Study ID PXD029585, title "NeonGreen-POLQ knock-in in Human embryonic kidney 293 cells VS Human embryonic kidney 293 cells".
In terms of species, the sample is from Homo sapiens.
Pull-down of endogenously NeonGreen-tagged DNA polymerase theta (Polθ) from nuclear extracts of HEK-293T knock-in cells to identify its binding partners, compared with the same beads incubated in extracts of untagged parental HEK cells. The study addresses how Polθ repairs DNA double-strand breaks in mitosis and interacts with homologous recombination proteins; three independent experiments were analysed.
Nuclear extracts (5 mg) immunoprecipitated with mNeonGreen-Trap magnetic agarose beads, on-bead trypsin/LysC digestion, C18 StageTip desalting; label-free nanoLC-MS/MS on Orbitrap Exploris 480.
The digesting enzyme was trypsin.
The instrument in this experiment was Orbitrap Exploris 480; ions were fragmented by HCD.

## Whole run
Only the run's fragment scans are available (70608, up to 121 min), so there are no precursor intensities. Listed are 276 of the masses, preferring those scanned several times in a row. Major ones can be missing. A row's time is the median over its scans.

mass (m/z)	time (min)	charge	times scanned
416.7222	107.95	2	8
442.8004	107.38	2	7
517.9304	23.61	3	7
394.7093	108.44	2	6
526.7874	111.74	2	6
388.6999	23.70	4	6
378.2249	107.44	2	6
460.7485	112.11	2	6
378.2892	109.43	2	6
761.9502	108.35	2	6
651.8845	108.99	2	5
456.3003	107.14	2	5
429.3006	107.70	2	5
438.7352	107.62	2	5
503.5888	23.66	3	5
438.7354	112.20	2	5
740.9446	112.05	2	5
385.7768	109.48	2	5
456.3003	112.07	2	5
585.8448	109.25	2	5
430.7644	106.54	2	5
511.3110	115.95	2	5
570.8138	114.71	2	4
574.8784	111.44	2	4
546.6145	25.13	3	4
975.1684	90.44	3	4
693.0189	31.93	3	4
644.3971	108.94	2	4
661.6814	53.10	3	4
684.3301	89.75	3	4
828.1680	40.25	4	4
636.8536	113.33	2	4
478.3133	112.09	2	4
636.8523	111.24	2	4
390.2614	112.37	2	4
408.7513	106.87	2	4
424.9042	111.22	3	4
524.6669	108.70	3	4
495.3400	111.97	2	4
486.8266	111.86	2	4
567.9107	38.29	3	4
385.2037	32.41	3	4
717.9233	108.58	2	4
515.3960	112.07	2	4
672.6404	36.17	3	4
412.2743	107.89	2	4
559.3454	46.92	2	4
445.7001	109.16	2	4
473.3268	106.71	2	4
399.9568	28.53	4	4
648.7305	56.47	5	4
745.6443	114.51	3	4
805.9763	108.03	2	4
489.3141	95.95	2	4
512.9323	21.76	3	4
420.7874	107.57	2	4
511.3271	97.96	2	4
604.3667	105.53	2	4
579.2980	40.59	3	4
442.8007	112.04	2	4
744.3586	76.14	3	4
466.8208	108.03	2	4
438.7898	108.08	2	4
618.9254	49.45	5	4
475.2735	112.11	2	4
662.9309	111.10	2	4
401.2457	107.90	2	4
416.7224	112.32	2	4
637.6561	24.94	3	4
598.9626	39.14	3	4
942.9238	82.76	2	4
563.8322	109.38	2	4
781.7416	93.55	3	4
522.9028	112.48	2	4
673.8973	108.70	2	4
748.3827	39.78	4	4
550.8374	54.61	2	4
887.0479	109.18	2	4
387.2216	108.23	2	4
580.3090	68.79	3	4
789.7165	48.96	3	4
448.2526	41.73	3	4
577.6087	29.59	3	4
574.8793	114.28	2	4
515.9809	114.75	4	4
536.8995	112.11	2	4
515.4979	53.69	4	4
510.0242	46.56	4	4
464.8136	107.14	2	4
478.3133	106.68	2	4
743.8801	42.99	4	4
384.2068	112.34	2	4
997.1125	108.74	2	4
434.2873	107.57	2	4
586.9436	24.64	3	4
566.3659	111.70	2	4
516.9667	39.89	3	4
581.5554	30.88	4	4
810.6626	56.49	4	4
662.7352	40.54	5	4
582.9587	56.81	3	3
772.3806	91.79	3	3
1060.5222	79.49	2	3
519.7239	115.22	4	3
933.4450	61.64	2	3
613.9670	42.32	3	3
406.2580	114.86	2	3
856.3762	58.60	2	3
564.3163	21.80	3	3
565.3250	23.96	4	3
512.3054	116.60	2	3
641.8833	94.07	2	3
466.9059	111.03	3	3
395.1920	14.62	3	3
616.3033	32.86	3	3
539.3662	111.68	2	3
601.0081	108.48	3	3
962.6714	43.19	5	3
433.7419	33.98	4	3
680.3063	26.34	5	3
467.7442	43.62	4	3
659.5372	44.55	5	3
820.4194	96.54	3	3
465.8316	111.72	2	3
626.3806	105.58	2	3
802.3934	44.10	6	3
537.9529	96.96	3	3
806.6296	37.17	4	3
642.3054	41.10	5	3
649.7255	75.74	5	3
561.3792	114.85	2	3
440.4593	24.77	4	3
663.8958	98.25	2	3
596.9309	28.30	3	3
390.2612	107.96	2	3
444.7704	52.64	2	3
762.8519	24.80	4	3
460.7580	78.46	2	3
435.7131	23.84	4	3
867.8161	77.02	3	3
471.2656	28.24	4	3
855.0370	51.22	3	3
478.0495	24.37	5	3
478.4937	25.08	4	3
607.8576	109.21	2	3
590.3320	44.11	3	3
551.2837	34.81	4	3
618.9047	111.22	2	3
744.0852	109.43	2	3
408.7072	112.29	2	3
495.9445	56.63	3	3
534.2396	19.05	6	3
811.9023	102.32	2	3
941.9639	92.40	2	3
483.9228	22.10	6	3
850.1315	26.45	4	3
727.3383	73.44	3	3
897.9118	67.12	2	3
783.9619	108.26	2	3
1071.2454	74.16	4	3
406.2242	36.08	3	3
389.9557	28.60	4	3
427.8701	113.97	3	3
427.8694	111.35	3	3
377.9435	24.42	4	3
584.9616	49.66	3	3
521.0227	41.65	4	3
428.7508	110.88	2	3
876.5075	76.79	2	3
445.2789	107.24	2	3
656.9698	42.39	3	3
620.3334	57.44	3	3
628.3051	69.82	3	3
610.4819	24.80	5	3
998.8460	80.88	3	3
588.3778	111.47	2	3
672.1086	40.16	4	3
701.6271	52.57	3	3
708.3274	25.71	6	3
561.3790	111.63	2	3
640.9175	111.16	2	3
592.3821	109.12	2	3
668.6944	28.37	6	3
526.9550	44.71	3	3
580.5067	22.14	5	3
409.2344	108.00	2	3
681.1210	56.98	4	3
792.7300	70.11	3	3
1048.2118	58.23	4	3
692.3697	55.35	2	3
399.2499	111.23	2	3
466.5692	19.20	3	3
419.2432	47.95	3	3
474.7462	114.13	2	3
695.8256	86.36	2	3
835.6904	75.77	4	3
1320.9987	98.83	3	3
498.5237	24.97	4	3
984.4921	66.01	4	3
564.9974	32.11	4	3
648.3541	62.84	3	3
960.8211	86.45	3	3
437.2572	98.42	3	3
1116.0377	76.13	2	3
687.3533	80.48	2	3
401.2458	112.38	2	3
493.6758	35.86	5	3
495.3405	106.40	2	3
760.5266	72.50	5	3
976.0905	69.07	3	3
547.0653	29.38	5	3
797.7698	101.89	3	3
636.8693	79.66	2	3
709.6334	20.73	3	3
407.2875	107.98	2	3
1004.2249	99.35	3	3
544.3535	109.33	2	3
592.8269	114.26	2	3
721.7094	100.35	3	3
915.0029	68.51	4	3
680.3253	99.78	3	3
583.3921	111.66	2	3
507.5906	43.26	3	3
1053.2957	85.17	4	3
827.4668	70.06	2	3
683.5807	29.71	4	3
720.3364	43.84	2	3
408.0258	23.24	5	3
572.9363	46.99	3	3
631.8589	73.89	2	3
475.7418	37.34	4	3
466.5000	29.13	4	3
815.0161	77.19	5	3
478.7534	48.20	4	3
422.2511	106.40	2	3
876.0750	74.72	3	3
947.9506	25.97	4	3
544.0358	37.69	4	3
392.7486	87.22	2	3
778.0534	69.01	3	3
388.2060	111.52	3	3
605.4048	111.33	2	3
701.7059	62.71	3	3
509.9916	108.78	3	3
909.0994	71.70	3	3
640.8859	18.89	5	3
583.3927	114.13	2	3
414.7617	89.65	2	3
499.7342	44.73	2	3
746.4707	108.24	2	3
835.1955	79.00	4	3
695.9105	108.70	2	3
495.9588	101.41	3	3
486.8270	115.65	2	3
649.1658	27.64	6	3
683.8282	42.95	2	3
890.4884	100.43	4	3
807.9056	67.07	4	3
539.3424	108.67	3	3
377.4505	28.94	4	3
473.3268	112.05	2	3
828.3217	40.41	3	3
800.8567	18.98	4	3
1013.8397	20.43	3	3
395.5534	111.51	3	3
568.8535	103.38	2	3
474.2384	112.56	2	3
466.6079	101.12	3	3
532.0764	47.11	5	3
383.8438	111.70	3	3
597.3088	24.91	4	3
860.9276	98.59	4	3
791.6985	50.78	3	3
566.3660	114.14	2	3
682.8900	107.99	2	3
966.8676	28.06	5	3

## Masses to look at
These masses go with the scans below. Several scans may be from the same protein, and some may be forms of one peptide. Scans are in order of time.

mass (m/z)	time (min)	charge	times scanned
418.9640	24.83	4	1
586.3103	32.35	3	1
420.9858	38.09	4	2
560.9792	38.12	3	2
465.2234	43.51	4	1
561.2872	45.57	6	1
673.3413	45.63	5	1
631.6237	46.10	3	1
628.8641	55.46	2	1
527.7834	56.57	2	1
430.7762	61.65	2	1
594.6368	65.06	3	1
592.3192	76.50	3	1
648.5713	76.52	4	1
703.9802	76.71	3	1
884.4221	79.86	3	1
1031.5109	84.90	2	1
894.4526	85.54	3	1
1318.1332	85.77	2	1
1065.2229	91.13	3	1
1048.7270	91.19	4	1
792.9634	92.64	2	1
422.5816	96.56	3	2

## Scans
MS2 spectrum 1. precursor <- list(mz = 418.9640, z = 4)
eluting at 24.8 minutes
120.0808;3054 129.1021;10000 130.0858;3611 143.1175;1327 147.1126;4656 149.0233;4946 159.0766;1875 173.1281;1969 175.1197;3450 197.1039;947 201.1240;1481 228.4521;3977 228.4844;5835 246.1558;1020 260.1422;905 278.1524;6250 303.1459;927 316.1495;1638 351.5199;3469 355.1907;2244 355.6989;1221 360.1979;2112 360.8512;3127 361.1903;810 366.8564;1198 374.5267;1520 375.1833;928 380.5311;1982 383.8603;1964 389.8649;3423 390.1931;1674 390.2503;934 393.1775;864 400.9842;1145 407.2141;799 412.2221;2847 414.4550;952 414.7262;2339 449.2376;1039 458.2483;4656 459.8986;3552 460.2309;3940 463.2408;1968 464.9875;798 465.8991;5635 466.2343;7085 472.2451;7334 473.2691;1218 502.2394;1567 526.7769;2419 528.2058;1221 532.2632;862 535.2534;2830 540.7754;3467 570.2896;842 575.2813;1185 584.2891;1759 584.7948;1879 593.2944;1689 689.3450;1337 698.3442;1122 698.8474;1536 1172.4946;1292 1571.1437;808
Candidate: QRRPGNFSHSLDMK (very high)
From: Acetyl-coenzyme A transporter 1 (SLC33A1, O00400)
Fragment annotation:
- 147.1126: y1
- 278.1524: y2
- 393.1775: y3
- 593.2944: y5
- 355.1907: b6²⁺
- 472.2451: b8²⁺
- 540.7754: b9²⁺
- 360.8512: b9³⁺
- 584.2891: b10²⁺
- 389.8649: b10³⁺
- 698.3442: b12²⁺
- 465.8991: b12³⁺
- 129.1021: y1-H2O
- 130.0858: y1-NH3
- 260.1422: y2-H2O
- 575.2813: y5-H2O
- 463.2408: b8-H2O²⁺
- 532.2632: b9-NH3²⁺
- 689.3450: b12-H2O²⁺
- 414.4550: parent-H2O⁴⁺
- 316.1495: int SLD
- 120.0808: imm F
- 466.2343: b12³⁺+i
- 584.7948: b10²⁺+i
- 698.8474: b12²⁺+i

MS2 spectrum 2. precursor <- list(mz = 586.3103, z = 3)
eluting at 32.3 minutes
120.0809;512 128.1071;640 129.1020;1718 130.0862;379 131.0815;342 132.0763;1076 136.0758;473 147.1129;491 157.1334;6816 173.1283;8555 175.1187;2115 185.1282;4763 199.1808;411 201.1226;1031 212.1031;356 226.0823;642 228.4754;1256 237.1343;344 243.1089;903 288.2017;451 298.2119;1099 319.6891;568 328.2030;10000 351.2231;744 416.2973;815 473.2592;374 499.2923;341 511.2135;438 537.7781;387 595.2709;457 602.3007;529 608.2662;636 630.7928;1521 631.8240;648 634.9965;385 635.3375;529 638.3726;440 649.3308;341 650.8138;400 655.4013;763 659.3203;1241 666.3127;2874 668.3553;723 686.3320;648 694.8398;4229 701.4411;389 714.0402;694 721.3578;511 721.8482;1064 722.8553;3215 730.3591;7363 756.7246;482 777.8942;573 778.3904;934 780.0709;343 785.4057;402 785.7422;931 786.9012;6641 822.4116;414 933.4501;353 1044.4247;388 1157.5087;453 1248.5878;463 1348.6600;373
Candidate: ALLAANEEEDREIRK (very high)
From: Nucleolar MIF4G domain-containing protein 1 (NOM1, Q5C9Z4)
Fragment annotation:
- 147.1129: y1
- 416.2973: y3
- 701.4411: y5
- 351.2231: y5²⁺
- 473.2592: y7²⁺
- 537.7781: y8²⁺
- 602.3007: y9²⁺
- 659.3203: y10²⁺
- 694.8398: y11²⁺
- 730.3591: y12²⁺
- 786.9012: y13²⁺
- 185.1282: b2
- 298.2119: b3
- 129.1020: y1-H2O
- 130.0862: y1-NH3
- 650.8138: y10-NH3²⁺
- 686.3320: y11-NH3²⁺
- 721.3578: y12-H2O²⁺
- 721.8482: y12-NH3²⁺
- 777.8942: y13-H2O²⁺
- 778.3904: y13-NH3²⁺
- 157.1334: a2

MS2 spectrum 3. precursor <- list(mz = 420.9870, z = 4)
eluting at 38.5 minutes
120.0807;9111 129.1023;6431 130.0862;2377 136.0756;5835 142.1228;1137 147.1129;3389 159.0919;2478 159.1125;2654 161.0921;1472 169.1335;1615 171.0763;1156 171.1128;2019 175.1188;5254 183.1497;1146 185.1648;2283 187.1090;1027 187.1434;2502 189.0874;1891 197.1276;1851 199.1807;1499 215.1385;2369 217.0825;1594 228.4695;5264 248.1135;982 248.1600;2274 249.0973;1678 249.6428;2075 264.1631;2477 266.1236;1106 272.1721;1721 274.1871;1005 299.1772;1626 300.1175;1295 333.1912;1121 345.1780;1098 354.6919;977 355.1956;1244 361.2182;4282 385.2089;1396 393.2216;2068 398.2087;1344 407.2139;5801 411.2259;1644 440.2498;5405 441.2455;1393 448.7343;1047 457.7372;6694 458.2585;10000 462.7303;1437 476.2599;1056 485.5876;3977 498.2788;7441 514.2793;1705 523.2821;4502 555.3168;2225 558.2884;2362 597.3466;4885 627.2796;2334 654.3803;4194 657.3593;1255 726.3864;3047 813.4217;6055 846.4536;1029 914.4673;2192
Candidate: KELSPVLTSEVHSVR (very high)
From: Integrator complex subunit 13 (INTS13, Q9NVM9)
Fragment annotation:
- 175.1188: y1
- 274.1871: y2
- 361.2182: y3
- 498.2788: y4
- 249.6428: y4²⁺
- 597.3466: y5
- 299.1772: y5²⁺
- 726.3864: y6
- 813.4217: y7
- 407.2139: y7²⁺
- 914.4673: y8
- 457.7372: y8²⁺
- 514.2793: y9²⁺
- 458.2585: b4
- 555.3168: b5
- 654.3803: b6
- 354.6919: y6-H2O²⁺
- 398.2087: y7-H2O²⁺
- 448.7343: y8-H2O²⁺
- 440.2498: b4-H2O
- 159.1125: int SV-CO
- 161.0921: int TS-CO
- 169.1335: int PV-CO
- 171.0763: int TS-H2O
- 187.1090: int SV
- 187.1434: int LT-CO
- 189.0874: int TS
- 197.1276: int PV
- 215.1385: int LT
- 217.0825: int SE

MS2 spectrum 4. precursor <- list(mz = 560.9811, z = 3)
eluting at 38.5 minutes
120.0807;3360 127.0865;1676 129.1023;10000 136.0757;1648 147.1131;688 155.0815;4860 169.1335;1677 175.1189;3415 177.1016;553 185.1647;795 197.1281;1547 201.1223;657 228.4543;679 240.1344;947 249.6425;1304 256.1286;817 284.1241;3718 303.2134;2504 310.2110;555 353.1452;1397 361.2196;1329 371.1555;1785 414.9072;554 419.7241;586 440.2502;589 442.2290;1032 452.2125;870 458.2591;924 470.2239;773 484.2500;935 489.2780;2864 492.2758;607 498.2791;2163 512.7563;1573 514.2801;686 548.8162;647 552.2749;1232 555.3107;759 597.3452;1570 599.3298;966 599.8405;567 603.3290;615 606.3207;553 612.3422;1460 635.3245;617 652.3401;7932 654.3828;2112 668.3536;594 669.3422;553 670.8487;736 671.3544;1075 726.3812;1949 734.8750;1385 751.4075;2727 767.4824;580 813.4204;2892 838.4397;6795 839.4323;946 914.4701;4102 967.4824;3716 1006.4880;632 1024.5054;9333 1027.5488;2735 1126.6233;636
Same neutral mass as scan 3, in a different charge state and at about the same time. Recurring here: scan 3's y3, y4, y4²⁺, y5, y6, y7, y8 and y9²⁺.
Candidate: KELSPVLTSEVHSVR (very high)
From: Integrator complex subunit 13 (INTS13, Q9NVM9)
Fragment annotation:
- 175.1189: y1
- 361.2196: y3
- 498.2791: y4
- 249.6425: y4²⁺
- 597.3452: y5
- 726.3812: y6
- 813.4204: y7
- 914.4701: y8
- 1027.5488: y9
- 514.2801: y9²⁺
- 1126.6233: y10
- 612.3422: y11²⁺
- 458.2591: b4
- 555.3107: b5
- 654.3828: b6
- 603.3290: y11-H2O²⁺
- 240.1344: b2-H2O
- 440.2502: b4-H2O
- 652.3401: b12-NH3²⁺
- 310.2110: int PVL

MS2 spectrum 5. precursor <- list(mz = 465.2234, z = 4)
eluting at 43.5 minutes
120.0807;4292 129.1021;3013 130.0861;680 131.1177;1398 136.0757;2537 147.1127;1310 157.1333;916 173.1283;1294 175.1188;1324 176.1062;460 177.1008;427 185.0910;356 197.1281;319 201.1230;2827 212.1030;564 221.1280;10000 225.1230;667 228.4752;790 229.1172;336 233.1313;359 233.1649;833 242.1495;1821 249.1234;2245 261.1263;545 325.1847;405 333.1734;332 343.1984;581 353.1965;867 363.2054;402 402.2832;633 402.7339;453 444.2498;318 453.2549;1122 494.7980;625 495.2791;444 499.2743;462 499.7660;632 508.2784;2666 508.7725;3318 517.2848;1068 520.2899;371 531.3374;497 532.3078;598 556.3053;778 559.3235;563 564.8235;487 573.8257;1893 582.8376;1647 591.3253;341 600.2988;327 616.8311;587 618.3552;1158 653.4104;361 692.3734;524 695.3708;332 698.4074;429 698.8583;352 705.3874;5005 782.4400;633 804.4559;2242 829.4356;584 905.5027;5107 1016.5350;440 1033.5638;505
Candidate: M(ox)LSPNFDAHHTAMLTR (high)
From: One cut domain family member 2 (ONECUT2, O95948)
Fragment annotation:
- 175.1188: y1
- 520.2899: y4
- 591.3253: y5
- 692.3734: y6
- 829.4356: y7
- 261.1263: b2
- 197.1281: b2-CH4SO
- 233.1313: a2
- 120.0807: imm F

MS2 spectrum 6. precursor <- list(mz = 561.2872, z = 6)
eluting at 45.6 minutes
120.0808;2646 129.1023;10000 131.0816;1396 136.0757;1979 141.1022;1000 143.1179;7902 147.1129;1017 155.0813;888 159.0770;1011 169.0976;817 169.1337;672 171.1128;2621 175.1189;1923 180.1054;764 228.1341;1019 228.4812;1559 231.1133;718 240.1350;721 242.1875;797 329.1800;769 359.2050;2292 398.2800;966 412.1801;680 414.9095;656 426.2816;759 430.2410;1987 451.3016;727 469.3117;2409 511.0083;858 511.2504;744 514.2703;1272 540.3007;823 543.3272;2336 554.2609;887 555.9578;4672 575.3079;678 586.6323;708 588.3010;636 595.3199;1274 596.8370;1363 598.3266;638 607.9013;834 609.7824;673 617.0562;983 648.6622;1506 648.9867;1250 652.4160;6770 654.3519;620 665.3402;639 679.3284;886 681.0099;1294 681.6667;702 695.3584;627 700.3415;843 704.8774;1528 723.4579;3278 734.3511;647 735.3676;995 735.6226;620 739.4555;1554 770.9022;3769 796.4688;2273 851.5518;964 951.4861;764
Candidate: GLGTPPAAMMSHLNGLHHPGHTQSHGPVLAPSR (high)
From: One cut domain family member 2 (ONECUT2, O95948)
Fragment annotation:
- 175.1189: y1
- 359.2050: y3
- 180.1054: y3²⁺
- 430.2410: y4
- 543.3272: y5
- 796.4688: y8
- 770.9022: y15²⁺
- 514.2703: y15³⁺
- 171.1128: b2
- 228.1341: b3
- 329.1800: b4
- 143.1179: a2
- 240.1350: int PAA

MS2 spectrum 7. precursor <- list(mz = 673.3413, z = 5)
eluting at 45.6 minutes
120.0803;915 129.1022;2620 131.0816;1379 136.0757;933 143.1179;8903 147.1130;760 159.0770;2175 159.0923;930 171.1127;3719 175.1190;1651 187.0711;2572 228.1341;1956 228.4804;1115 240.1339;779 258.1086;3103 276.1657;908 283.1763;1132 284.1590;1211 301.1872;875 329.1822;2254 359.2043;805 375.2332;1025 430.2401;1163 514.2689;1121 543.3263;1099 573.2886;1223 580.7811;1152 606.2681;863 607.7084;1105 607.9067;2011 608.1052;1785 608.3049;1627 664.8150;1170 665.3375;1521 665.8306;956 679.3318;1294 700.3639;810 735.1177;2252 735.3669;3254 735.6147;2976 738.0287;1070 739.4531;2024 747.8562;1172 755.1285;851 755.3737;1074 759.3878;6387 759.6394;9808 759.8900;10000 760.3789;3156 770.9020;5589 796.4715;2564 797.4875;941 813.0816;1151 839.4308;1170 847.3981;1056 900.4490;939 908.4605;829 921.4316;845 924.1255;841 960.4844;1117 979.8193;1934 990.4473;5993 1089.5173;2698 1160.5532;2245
Same neutral mass as scan 6, in a different charge state and at about the same time. Shared peaks include scan 6's b4, y1, y3, y4, y5, y8, y15²⁺ and y15³⁺.
Candidate: GLGTPPAAMMSHLNGLHHPGHTQSHGPVLAPSR (high)
From: One cut domain family member 2 (ONECUT2, O95948)
Fragment annotation:
- 175.1190: y1
- 359.2043: y3
- 430.2401: y4
- 543.3263: y5
- 739.4531: y7
- 796.4715: y8
- 770.9020: y15²⁺
- 514.2689: y15³⁺
- 839.4308: y16²⁺
- 700.3639: y20³⁺
- 979.8193: y28³⁺
- 171.1127: b2
- 228.1341: b3
- 329.1822: b4
- 608.3049: b18³⁺
- 960.4844: b19²⁺
- 143.1179: a2
- 301.1872: a4
- 240.1339: int PAA

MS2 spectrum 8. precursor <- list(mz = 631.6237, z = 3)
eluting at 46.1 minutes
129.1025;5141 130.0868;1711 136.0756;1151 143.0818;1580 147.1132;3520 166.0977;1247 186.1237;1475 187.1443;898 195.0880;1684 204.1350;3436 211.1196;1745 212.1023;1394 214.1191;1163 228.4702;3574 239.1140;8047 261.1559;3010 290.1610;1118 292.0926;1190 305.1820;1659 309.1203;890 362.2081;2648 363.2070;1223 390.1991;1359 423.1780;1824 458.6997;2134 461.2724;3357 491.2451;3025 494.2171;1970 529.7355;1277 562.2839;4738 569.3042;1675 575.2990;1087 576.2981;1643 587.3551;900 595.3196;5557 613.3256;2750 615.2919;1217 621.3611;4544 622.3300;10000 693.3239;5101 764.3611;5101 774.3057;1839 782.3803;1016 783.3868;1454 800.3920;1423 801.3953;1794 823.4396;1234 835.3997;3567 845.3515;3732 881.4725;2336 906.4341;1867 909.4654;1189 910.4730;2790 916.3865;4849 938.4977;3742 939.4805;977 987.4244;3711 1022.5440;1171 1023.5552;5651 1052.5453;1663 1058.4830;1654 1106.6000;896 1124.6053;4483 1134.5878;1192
Candidate: KEEEEEAAAAAAMATEGGK (very high)
From: Transcription factor Sp4 (SP4, Q02446)
Fragment annotation:
- 147.1132: y1
- 204.1350: y2
- 261.1559: y3
- 390.1991: y4
- 491.2451: y5
- 562.2839: y6
- 693.3239: y7
- 764.3611: y8
- 835.3997: y9
- 906.4341: y10
- 845.3515: b7
- 423.1780: b7²⁺
- 916.3865: b8
- 458.6997: b8²⁺
- 987.4244: b9
- 494.2171: b9²⁺
- 529.7355: b10²⁺
- 129.1025: y1-H2O
- 130.0868: y1-NH3
- 186.1237: y2-H2O
- 214.1191: int AAA
Likely interfering peptide: NPNGPYPYTLK, 2+, precursor 632.32. Ions: b2 212.1023, y5 621.3611, y7 881.4725, y8 938.4977, y9 1052.5453

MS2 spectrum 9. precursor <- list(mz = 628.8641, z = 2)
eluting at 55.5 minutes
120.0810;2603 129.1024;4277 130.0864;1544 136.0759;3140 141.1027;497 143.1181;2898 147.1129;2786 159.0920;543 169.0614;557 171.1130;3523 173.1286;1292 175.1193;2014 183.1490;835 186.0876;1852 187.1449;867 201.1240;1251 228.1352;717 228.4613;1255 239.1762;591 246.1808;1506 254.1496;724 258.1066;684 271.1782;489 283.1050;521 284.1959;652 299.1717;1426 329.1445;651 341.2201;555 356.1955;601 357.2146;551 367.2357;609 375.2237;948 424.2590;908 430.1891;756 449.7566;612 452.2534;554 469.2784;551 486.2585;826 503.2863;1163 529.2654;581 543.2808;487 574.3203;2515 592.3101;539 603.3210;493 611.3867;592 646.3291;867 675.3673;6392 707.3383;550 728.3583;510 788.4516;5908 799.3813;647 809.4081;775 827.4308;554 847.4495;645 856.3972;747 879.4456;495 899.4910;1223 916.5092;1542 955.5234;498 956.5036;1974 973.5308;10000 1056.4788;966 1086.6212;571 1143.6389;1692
Candidate: LGIGQLTAQEVK (very high)
From: LETM1 domain-containing protein 1 (LETMD1, Q6P1Q0)
Fragment annotation:
- 147.1129: y1
- 246.1808: y2
- 375.2237: y3
- 503.2863: y4
- 574.3203: y5
- 675.3673: y6
- 788.4516: y7
- 916.5092: y8
- 973.5308: y9
- 1086.6212: y10
- 1143.6389: y11
- 171.1130: b2
- 284.1959: b3
- 341.2201: b4
- 469.2784: b5
- 129.1024: y1-H2O
- 130.0864: y1-NH3
- 357.2146: y3-H2O
- 486.2585: y4-NH3
- 899.4910: y8-NH3
- 449.7566: y8-H2O²⁺
- 955.5234: y9-H2O
- 956.5036: y9-NH3
- 452.2534: b5-NH3
- 143.1181: a2
- 186.0876: int GQ
- 228.1352: int GIG
- 258.1066: int QE
- 299.1717: int IGQ
- 329.1445: int AQE
- 356.1955: int GIGQ

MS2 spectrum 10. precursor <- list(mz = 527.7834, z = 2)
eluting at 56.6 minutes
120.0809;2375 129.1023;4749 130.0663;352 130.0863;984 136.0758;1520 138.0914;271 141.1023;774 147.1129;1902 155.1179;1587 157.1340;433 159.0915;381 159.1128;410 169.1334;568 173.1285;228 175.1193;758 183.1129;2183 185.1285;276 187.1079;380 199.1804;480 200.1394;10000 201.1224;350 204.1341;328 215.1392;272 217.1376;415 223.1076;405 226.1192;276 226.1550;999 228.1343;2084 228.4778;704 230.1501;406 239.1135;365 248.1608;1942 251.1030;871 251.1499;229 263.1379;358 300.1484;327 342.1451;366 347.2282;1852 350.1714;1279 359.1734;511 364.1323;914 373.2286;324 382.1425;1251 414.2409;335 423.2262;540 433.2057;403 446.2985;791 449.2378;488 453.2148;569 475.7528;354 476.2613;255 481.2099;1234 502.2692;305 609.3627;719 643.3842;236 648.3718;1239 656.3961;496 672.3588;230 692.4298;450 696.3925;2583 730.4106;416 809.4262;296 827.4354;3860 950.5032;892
Candidate: NLMSYVVTK (very high)
From: LETM1 domain-containing protein 1 (LETMD1, Q6P1Q0)
Fragment annotation:
- 147.1129: y1
- 248.1608: y2
- 347.2282: y3
- 446.2985: y4
- 609.3627: y5
- 696.3925: y6
- 827.4354: y7
- 228.1343: b2
- 359.1734: b3
- 129.1023: y1-H2O
- 130.0863: y1-NH3
- 230.1501: y2-H2O
- 215.1392: y4-NH3²⁺
- 809.4262: y7-H2O
- 342.1451: b3-NH3
- 200.1394: a2
- 173.1285: int VT-CO
- 183.1129: int VT-H2O
- 201.1224: int VT
- 223.1076: int SY-CO
- 251.1030: int SY
- 263.1379: int YV
- 350.1714: int SYV
- 364.1323: int MSY-H2O
- 382.1425: int MSY
- 449.2378: int SYVV
- 481.2099: int MSYV
- 136.0758: imm Y

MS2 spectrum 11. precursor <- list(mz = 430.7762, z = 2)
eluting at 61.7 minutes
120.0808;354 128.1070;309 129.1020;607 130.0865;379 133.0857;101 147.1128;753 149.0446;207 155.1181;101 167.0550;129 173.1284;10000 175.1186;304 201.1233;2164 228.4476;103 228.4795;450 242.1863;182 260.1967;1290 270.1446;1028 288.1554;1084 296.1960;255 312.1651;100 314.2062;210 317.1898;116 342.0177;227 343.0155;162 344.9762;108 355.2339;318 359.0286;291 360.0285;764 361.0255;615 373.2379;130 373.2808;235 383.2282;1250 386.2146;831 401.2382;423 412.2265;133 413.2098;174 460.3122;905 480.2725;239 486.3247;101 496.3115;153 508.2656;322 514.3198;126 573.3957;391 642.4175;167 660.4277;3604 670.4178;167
Candidate: SLSLSILK (very high)
From: Nucleolar MIF4G domain-containing protein 1 (NOM1, Q5C9Z4)
Fragment annotation:
- 147.1128: y1
- 260.1967: y2
- 373.2808: y3
- 460.3122: y4
- 573.3957: y5
- 660.4277: y6
- 201.1233: b2
- 288.1554: b3
- 401.2382: b4
- 129.1020: y1-H2O
- 130.0865: y1-NH3
- 242.1863: y2-H2O
- 642.4175: y6-H2O
- 270.1446: b3-H2O
- 383.2282: b4-H2O
- 173.1284: a2
- 296.1960: int LSL-H2O
- 314.2062: int LSL

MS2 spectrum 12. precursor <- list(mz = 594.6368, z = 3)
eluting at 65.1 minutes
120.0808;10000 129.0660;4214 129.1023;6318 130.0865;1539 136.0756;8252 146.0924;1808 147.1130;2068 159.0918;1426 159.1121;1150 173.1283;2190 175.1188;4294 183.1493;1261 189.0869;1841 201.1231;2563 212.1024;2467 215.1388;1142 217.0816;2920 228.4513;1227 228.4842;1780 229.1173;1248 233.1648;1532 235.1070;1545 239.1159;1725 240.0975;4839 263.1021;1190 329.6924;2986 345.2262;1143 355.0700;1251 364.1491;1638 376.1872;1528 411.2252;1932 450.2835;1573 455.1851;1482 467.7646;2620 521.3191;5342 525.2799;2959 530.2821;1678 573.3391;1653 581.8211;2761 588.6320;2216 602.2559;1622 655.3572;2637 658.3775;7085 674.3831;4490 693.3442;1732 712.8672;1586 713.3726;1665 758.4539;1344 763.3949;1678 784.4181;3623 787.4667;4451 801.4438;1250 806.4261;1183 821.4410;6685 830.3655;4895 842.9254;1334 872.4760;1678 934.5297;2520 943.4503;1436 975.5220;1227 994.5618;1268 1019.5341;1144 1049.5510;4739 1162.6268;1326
Candidate: QQTDFLDIYHAFRK (very high)
From: LETM1 domain-containing protein 1 (LETMD1, Q6P1Q0)
Fragment annotation:
- 147.1130: y1
- 450.2835: y3
- 521.3191: y4
- 658.3775: y5
- 329.6924: y5²⁺
- 821.4410: y6
- 411.2252: y6²⁺
- 934.5297: y7
- 467.7646: y7²⁺
- 1049.5510: y8
- 525.2799: y8²⁺
- 1162.6268: y9
- 581.8211: y9²⁺
- 655.3572: y10²⁺
- 712.8672: y11²⁺
- 763.3949: y12²⁺
- 129.1023: y1-H2O
- 130.0865: y1-NH3
- 239.1159: b2-H2O
- 240.0975: b2-NH3
- 455.1851: b4-H2O
- 602.2559: b5-H2O
- 830.3655: b7-H2O
- 943.4503: b8-H2O
- 588.6320: parent-H2O³⁺
- 189.0869: int TD-CO
- 201.1231: int LD-CO
- 217.0816: int TD
- 229.1173: int LD
- 235.1070: int DF-CO
- 263.1021: int DF
- 364.1491: int TDF
- 376.1872: int DFL
- 120.0808: imm F
- 136.0756: imm Y
- 713.3726: y11²⁺+i

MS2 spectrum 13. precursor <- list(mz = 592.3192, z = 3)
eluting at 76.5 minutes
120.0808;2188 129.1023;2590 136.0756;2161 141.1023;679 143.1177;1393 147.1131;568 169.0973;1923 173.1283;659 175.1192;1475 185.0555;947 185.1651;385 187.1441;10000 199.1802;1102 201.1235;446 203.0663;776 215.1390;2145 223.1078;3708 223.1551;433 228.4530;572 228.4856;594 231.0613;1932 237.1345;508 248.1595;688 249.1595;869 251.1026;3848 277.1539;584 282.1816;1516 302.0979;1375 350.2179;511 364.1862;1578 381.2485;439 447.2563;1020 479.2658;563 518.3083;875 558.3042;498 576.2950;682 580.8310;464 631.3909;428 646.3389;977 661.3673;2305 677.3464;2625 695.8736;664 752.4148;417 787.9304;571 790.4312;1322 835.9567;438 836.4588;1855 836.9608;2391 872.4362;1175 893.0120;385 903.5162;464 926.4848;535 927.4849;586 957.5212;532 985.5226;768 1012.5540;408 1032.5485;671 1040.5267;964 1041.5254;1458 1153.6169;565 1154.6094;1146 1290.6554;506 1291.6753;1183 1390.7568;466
Candidate: DDALSLKELITEAQTK (very high)
From: Nucleolar MIF4G domain-containing protein 1 (NOM1, Q5C9Z4)
Fragment annotation:
- 147.1131: y1
- 248.1595: y2
- 447.2563: y4
- 576.2950: y5
- 677.3464: y6
- 790.4312: y7
- 903.5162: y8
- 1032.5485: y9
- 580.8310: y10²⁺
- 231.0613: b2
- 302.0979: b3
- 872.4362: b8
- 985.5226: b9
- 129.1023: y1-H2O
- 203.0663: a2
- 957.5212: a9
Likely interfering peptide: TLSYLLPAIVHINHQPFLER, 4+, precursor 591.08. Ions: y1 175.1192, b2 215.1390, y5 661.3673, y7 926.4848, y8 1040.5267, y9 1153.6169

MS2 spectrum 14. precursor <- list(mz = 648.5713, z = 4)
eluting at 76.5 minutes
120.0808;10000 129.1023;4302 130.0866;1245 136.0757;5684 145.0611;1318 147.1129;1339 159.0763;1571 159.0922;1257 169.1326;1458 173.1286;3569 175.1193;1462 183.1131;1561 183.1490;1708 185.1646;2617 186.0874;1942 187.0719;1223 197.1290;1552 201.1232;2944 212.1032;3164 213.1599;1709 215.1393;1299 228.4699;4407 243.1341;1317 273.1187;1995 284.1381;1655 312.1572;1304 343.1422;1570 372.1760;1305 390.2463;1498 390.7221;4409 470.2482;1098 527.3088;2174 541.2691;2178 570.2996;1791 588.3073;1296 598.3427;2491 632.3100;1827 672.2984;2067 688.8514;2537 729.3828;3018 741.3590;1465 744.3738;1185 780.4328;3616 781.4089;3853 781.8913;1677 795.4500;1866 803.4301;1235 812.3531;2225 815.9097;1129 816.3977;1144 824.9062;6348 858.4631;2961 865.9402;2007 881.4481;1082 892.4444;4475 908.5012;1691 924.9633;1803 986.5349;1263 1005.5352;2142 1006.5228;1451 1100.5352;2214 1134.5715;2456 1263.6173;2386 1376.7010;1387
Candidate: LSEPNMASISGQLEELYMAHSRK (very high)
From: Nucleolar MIF4G domain-containing protein 1 (NOM1, Q5C9Z4)
Fragment annotation:
- 147.1129: y1
- 390.2463: y3
- 527.3088: y4
- 598.3427: y5
- 729.3828: y6
- 892.4444: y7
- 1005.5352: y8
- 1134.5715: y9
- 1263.6173: y10
- 632.3100: y10²⁺
- 1376.7010: y11
- 688.8514: y11²⁺
- 824.9062: y14²⁺
- 881.4481: y15²⁺
- 924.9633: y16²⁺
- 201.1232: b2
- 672.2984: b6
- 129.1023: y1-H2O
- 130.0866: y1-NH3
- 744.3738: y12-NH3²⁺
- 815.9097: y14-H2O²⁺
- 816.3977: y14-NH3²⁺
- 183.1131: b2-H2O
- 312.1572: b3-H2O
- 812.3531: b8-H2O
- 173.1286: a2
- 145.0611: int SG
- 159.0763: int AS
- 186.0874: int GQ
- 212.1032: int PN
- 215.1393: int LE-CO
- 243.1341: int LE
- 273.1187: int SGQ
- 343.1422: int PNM
- 372.1760: int LEE
- 136.0757: imm Y

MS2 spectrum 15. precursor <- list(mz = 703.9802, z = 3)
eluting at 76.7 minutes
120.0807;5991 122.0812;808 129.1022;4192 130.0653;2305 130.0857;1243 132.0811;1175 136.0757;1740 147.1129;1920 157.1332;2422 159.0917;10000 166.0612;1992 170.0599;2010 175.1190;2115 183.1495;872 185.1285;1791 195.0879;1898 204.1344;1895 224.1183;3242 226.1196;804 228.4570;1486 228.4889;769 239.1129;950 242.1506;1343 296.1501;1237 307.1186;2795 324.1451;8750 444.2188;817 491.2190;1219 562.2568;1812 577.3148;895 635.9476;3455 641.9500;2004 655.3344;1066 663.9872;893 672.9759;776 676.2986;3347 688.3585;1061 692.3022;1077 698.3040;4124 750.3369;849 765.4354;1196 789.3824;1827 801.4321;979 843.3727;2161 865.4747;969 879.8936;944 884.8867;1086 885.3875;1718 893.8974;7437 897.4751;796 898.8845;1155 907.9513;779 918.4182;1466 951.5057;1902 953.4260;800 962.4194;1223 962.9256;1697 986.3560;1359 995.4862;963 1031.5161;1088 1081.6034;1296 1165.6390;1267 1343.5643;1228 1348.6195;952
Candidate: unidentified

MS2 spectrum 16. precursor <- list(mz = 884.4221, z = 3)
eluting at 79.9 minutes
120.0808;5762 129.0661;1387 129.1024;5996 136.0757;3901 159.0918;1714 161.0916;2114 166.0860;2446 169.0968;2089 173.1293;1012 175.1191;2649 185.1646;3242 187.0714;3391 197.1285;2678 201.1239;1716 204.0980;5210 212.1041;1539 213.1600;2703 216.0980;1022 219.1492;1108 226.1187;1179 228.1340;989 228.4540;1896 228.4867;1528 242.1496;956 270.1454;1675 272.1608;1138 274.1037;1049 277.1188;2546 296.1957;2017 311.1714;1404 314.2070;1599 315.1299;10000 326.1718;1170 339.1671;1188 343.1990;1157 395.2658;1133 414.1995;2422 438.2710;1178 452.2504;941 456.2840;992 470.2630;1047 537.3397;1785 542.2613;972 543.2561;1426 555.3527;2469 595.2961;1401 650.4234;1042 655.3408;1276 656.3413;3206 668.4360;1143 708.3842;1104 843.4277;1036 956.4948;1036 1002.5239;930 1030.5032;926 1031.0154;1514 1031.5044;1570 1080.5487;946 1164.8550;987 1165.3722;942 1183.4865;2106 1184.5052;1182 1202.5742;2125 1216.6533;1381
Candidate: IVTVAAISQDSNPATPNVSTNM(ox)EEF (high)
From: Transcription factor Sp4 (SP4, Q02446)
Fragment annotation:
- 166.0860: y1
- 1183.4865: y10
- 213.1600: b2
- 314.2070: b3
- 555.3527: b6
- 668.4360: b7
- 277.1188: y2-H2O
- 296.1957: b3-H2O
- 395.2658: b4-H2O
- 537.3397: b6-H2O
- 650.4234: b7-H2O
- 185.1646: a2
- 242.1496: int VAA
- 270.1454: int PAT
- 272.1608: int TVA
- 311.1714: int PNV
- 343.1990: int TVAA
- 120.0808: imm F

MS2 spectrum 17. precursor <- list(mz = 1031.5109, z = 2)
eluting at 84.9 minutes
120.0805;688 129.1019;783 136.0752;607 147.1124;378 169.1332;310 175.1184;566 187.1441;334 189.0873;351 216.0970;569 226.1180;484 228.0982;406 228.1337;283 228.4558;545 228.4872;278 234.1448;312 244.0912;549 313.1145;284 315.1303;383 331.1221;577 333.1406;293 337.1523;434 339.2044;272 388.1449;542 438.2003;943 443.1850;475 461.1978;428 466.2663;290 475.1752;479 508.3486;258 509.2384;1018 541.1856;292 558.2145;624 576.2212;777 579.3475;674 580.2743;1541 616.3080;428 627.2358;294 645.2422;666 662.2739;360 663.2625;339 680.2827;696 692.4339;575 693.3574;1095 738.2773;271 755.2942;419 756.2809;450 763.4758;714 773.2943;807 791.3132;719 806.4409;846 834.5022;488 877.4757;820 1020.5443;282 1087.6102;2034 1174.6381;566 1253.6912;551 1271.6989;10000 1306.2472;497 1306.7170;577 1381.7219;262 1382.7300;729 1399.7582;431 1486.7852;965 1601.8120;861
Candidate: TSGSQDSQPSPLALLAATCSK (very high)
From: Transcription factor Sp4 (SP4, Q02446)
Fragment annotation:
- 147.1124: y1
- 234.1448: y2
- 337.1523: y3
- 438.2003: y4
- 509.2384: y5
- 580.2743: y6
- 693.3574: y7
- 806.4409: y8
- 877.4757: y9
- 1087.6102: y11
- 1174.6381: y12
- 1271.6989: y13
- 1399.7582: y14
- 1486.7852: y15
- 1601.8120: y16
- 189.0873: b2
- 333.1406: b4
- 461.1978: b5
- 576.2212: b6
- 663.2625: b7
- 791.3132: b8
- 129.1019: y1-H2O
- 1253.6912: y13-H2O
- 1382.7300: y14-NH3
- 228.0982: b3-H2O
- 315.1303: b4-H2O
- 443.1850: b5-H2O
- 558.2145: b6-H2O
- 645.2422: b7-H2O
- 773.2943: b8-H2O
- 216.0970: int SQ
- 226.1180: int QP
- 244.0912: int QD
- 313.1145: int SQD-H2O
- 331.1221: int SQD
- 388.1449: int GSQD
- 466.2663: int PSPLA
- 508.3486: int PLALL
- 579.3475: int PSPLAL

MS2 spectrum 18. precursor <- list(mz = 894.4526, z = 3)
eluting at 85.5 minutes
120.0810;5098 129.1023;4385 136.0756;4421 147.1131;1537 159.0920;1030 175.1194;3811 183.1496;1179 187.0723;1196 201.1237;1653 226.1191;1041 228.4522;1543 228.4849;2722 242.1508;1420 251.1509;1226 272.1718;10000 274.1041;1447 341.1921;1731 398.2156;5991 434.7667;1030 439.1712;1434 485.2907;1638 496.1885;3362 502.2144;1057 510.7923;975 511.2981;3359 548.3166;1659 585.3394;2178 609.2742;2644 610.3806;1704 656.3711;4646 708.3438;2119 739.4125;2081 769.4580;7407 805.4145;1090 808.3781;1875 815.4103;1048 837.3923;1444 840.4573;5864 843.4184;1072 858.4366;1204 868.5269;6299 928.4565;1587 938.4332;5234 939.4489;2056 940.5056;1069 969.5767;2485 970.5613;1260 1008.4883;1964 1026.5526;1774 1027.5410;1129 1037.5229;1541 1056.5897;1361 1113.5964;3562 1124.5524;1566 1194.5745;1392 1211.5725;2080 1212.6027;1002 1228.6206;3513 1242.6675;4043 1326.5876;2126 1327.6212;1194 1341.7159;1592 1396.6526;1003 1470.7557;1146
Candidate: KGGGTALAIVTSGELDSSVTEVLGS(ph)PR (very high)
From: Transcription factor Sp4 (SP4, Q02446)
Fragment annotation:
- 175.1194: y1
- 272.1718: y2
- 439.1712: y3
- 496.1885: y4
- 609.2742: y5
- 708.3438: y6
- 837.3923: y7
- 938.4332: y8
- 1037.5229: y9
- 1124.5524: y10
- 1211.5725: y11
- 1326.5876: y12
- 585.3394: b7
- 656.3711: b8
- 769.4580: b9
- 868.5269: b10
- 434.7667: b10²⁺
- 969.5767: b11
- 485.2907: b11²⁺
- 1056.5897: b12
- 1242.6675: b14
- 1470.7557: b16
- 341.1921: y3-H3PO4
- 398.2156: y4-H3PO4
- 511.2981: y5-H3PO4
- 739.4125: y7-H3PO4
- 840.4573: y8-H3PO4
- 1026.5526: y10-H3PO4
- 1113.5964: y11-H3PO4
- 1228.6206: y12-H3PO4
- 1341.7159: y13-H3PO4
- 858.4366: y17-H3PO4²⁺
- 226.1191: b3-NH3
- 548.3166: b13-H2O²⁺
- 187.0723: int GE
- 201.1237: int VT
- 274.1041: int SGE

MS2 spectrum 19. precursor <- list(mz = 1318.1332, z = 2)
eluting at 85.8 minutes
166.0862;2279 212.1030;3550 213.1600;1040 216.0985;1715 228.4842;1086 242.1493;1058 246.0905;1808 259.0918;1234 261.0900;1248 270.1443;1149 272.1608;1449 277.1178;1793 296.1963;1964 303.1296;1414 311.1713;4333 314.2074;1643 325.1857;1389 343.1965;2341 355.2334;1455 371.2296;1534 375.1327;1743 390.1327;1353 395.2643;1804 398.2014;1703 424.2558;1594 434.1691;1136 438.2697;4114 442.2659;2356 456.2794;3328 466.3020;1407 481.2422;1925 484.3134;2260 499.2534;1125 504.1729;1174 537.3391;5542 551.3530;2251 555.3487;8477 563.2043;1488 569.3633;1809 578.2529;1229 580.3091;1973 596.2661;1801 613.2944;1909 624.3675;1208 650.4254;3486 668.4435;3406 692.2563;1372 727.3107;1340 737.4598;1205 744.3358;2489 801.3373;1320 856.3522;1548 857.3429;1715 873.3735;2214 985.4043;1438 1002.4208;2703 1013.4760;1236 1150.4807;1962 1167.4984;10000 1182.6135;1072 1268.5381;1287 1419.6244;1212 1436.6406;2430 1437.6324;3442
Relative to scan 16, the neutral mass is about 15.99 Da lighter. Shared peaks include scan 16's b2, b3, b6 and y1. Shifted by that mass: that scan's y10 to 1167.4984.
Candidate: IVTVAAISQDSNPATPNVSTNMEEF (high)
From: Transcription factor Sp4 (SP4, Q02446)
Fragment annotation:
- 166.0862: y1
- 857.3429: y7
- 1167.4984: y10
- 1268.5381: y11
- 1436.6406: y13
- 213.1600: b2
- 314.2074: b3
- 484.3134: b5
- 555.3487: b6
- 277.1178: y2-H2O
- 1150.4807: y10-NH3
- 1419.6244: y13-NH3
- 296.1963: b3-H2O
- 395.2643: b4-H2O
- 466.3020: b5-H2O
- 537.3391: b6-H2O
- 650.4254: b7-H2O
- 737.4598: b8-H2O
- 1182.6135: b12-NH3
- 212.1030: int NP
- 216.0985: int SQ
- 242.1493: int VAA
- 246.0905: int NM
- 259.0918: int EE
- 261.0900: int ME
- 270.1443: int PAT
- 272.1608: int TVA
- 303.1296: int STN
- 311.1713: int PNV
- 343.1965: int TVAA
- 355.2334: int VAAI
- 371.2296: int VTVA
- 375.1327: int NME
- 390.1327: int MEE
- 398.2014: int PNVS
- 434.1691: int STNM
- 481.2422: int PATPN
- 499.2534: int PNVST
- 504.1729: int NMEE
- 580.3091: int PATPNV
- 613.2944: int PNVSTN
- 1437.6324: y13+i

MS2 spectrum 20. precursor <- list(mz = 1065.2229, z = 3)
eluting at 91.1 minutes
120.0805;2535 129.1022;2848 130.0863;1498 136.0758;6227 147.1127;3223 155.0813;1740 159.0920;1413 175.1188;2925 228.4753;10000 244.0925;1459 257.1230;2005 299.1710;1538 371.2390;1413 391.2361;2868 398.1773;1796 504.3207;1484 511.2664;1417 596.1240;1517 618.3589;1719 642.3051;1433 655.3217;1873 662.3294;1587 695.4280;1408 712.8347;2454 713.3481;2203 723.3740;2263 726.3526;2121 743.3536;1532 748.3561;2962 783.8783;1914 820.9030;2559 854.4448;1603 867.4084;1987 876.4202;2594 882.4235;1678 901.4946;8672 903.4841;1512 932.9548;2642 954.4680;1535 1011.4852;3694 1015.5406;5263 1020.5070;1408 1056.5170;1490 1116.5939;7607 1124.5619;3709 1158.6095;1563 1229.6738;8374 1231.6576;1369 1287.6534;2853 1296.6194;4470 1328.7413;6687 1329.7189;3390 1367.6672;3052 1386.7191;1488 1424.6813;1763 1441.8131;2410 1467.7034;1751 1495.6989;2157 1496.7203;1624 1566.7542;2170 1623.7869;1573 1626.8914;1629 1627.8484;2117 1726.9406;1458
Candidate: GPSGAERGGLELGDAGAAGQLVLTNPWNIMIK isolated at M+1 (very high)
From: Deoxynucleotidyltransferase terminal-interacting protein 1 (DNTTIP1, Q9H147)
Fragment annotation:
- 147.1127: y1
- 391.2361: y3
- 504.3207: y4
- 618.3589: y5
- 901.4946: y7
- 1015.5406: y8
- 1116.5939: y9
- 1229.6738: y10
- 1328.7413: y11
- 1441.8131: y12
- 1626.8914: y14
- 155.0813: b2
- 655.3217: b7
- 1011.4852: b11
- 1124.5619: b12
- 1296.6194: b14
- 1367.6672: b15
- 1424.6813: b16
- 712.8347: b16²⁺
- 1495.6989: b17
- 748.3561: b17²⁺
- 1566.7542: b18
- 783.8783: b18²⁺
- 1623.7869: b19
- 876.4202: b20²⁺
- 932.9548: b21²⁺
- 129.1022: y1-H2O
- 130.0863: y1-NH3
- 867.4084: b20-H2O²⁺
- 244.0925: int GDA
- 257.1230: int AGQ
- 299.1710: int GQL
- 511.2664: int PWNI
- 642.3051: int PWNIM
- 159.0920: imm W

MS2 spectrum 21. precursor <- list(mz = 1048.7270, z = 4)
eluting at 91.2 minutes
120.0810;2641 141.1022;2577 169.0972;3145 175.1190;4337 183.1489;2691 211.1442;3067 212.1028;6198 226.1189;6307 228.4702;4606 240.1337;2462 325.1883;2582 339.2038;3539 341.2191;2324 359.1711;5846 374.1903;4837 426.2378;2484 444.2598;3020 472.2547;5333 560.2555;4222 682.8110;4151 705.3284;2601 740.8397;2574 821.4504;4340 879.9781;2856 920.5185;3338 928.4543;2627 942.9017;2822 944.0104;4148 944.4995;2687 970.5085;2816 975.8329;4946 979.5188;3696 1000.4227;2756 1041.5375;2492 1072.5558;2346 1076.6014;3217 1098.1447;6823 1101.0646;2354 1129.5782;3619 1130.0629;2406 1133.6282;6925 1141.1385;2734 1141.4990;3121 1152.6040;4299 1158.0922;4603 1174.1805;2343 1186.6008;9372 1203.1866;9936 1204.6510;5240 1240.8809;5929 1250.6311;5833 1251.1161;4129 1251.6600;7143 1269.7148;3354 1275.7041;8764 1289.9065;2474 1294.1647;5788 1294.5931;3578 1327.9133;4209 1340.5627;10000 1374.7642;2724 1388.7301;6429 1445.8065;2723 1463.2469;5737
Candidate: LPNFLSVEPRPFDPQYYEDEFEDEEMLDEEGRTR (high)
From: RNA polymerase-associated protein LEO1 (LEO1, Q8WVC0)
Fragment annotation:
- 175.1190: y1
- 374.1903: y6²⁺
- 682.8110: y11²⁺
- 942.9017: y15²⁺
- 1000.4227: y16²⁺
- 1340.5627: y21²⁺
- 1098.1447: y26³⁺
- 1141.1385: y27³⁺
- 1174.1805: y28³⁺
- 1203.1866: y29³⁺
- 1240.8809: y30³⁺
- 1289.9065: y31³⁺
- 1327.9133: y32³⁺
- 211.1442: b2
- 325.1883: b3
- 472.2547: b4
- 979.5188: b9-H2O
- 183.1489: a2
- 444.2598: a4
- 359.1711: int PNF
- 120.0810: imm F

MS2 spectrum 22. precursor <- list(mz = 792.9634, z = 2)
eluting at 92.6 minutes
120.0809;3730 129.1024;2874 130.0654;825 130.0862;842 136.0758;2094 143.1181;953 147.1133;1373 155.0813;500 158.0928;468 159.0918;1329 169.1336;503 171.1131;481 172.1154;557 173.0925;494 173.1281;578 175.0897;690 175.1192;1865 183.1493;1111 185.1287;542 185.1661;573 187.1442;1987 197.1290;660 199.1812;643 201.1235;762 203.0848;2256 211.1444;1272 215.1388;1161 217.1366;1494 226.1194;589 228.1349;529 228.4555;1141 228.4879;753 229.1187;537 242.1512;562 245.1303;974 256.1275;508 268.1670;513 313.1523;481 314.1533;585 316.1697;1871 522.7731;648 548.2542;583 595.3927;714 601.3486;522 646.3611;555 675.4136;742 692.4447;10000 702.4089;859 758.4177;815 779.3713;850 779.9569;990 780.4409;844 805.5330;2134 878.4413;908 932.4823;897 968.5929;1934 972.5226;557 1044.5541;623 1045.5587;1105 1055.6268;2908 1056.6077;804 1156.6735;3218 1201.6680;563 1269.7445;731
Candidate: AMLLTSYLPPPLLR (very high)
From: LETM1 domain-containing protein 1 (LETMD1, Q6P1Q0)
Fragment annotation:
- 175.1192: y1
- 595.3927: y5
- 692.4447: y6
- 805.5330: y7
- 968.5929: y8
- 1055.6268: y9
- 1156.6735: y10
- 203.0848: b2
- 316.1697: b3
- 158.0928: y1-NH3
- 675.4136: y6-NH3
- 972.5226: b9-H2O
- 175.0897: a2
- 183.1493: int LP-CO
- 187.1442: int LT-CO
- 197.1290: int LT-H2O
- 211.1444: int LP
- 215.1388: int LT
- 217.1366: int ML-CO
- 245.1303: int ML
- 136.0758: imm Y

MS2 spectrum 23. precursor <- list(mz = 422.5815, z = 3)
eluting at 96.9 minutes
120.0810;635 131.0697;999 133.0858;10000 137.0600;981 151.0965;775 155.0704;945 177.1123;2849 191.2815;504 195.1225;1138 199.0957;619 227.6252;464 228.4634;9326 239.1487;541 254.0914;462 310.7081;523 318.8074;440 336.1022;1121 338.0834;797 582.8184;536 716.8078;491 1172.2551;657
Candidate: no confident match

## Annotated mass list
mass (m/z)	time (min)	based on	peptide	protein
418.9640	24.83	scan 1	QRRPGNFSHSLDMK	SLC33A1
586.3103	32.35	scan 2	ALLAANEEEDREIRK	NOM1
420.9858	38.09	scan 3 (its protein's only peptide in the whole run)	KELSPVLTSEVHSVR	INTS13 (rests on one peptide)
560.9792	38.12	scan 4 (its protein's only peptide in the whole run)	KELSPVLTSEVHSVR	INTS13 (rests on one peptide)
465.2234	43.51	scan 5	M(ox)LSPNFDAHHTAMLTR	ONECUT2
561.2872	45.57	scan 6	GLGTPPAAMMSHLNGLHHPGHTQSHGPVLAPSR	ONECUT2
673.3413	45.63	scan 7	GLGTPPAAMMSHLNGLHHPGHTQSHGPVLAPSR	ONECUT2
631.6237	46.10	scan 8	KEEEEEAAAAAAMATEGGK	SP4
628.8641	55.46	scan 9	LGIGQLTAQEVK	LETMD1
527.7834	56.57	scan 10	NLMSYVVTK	LETMD1
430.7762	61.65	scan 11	SLSLSILK	NOM1
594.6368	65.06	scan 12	QQTDFLDIYHAFRK	LETMD1
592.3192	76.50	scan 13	DDALSLKELITEAQTK	NOM1
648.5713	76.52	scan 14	LSEPNMASISGQLEELYMAHSRK	NOM1
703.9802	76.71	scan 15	no label	-
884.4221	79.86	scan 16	IVTVAAISQDSNPATPNVSTNM(ox)EEF	SP4
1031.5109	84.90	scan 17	TSGSQDSQPSPLALLAATCSK	SP4
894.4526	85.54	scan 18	KGGGTALAIVTSGELDSSVTEVLGS(ph)PR	SP4
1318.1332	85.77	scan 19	IVTVAAISQDSNPATPNVSTNMEEF	SP4
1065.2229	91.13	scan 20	GPSGAERGGLELGDAGAAGQLVLTNPWNIMIK isolated at M+1	DNTTIP1
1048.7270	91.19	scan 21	LPNFLSVEPRPFDPQYYEDEFEDEEMLDEEGRTR	LEO1
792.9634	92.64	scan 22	AMLLTSYLPPPLLR	LETMD1
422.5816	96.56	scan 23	no label	-

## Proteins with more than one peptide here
- Scans 2, 11, 13 and 14: 4 peptides of Nucleolar MIF4G domain-containing protein 1 (NOM1, Q5C9Z4). These scans cover residues 174-188, 372-394, 516-531 and 759-766 of its 860 residues.
- Scans 5, 6 and 7: 2 peptides of One cut domain family member 2 (ONECUT2, O95948). These scans cover residues 257-272 and 280-312 of its 504 residues.
- Scans 8, 16, 17, 18 and 19: 4 peptides of Transcription factor Sp4 (SP4, Q02446). These scans cover residues 6-24, 37-57 and 733-784 of its 784 residues.
- Scans 9, 10, 12 and 22: 4 peptides of LETM1 domain-containing protein 1 (LETMD1, Q6P1Q0). These scans cover residues 55-63, 175-188, 260-273 and 293-304 of its 360 residues.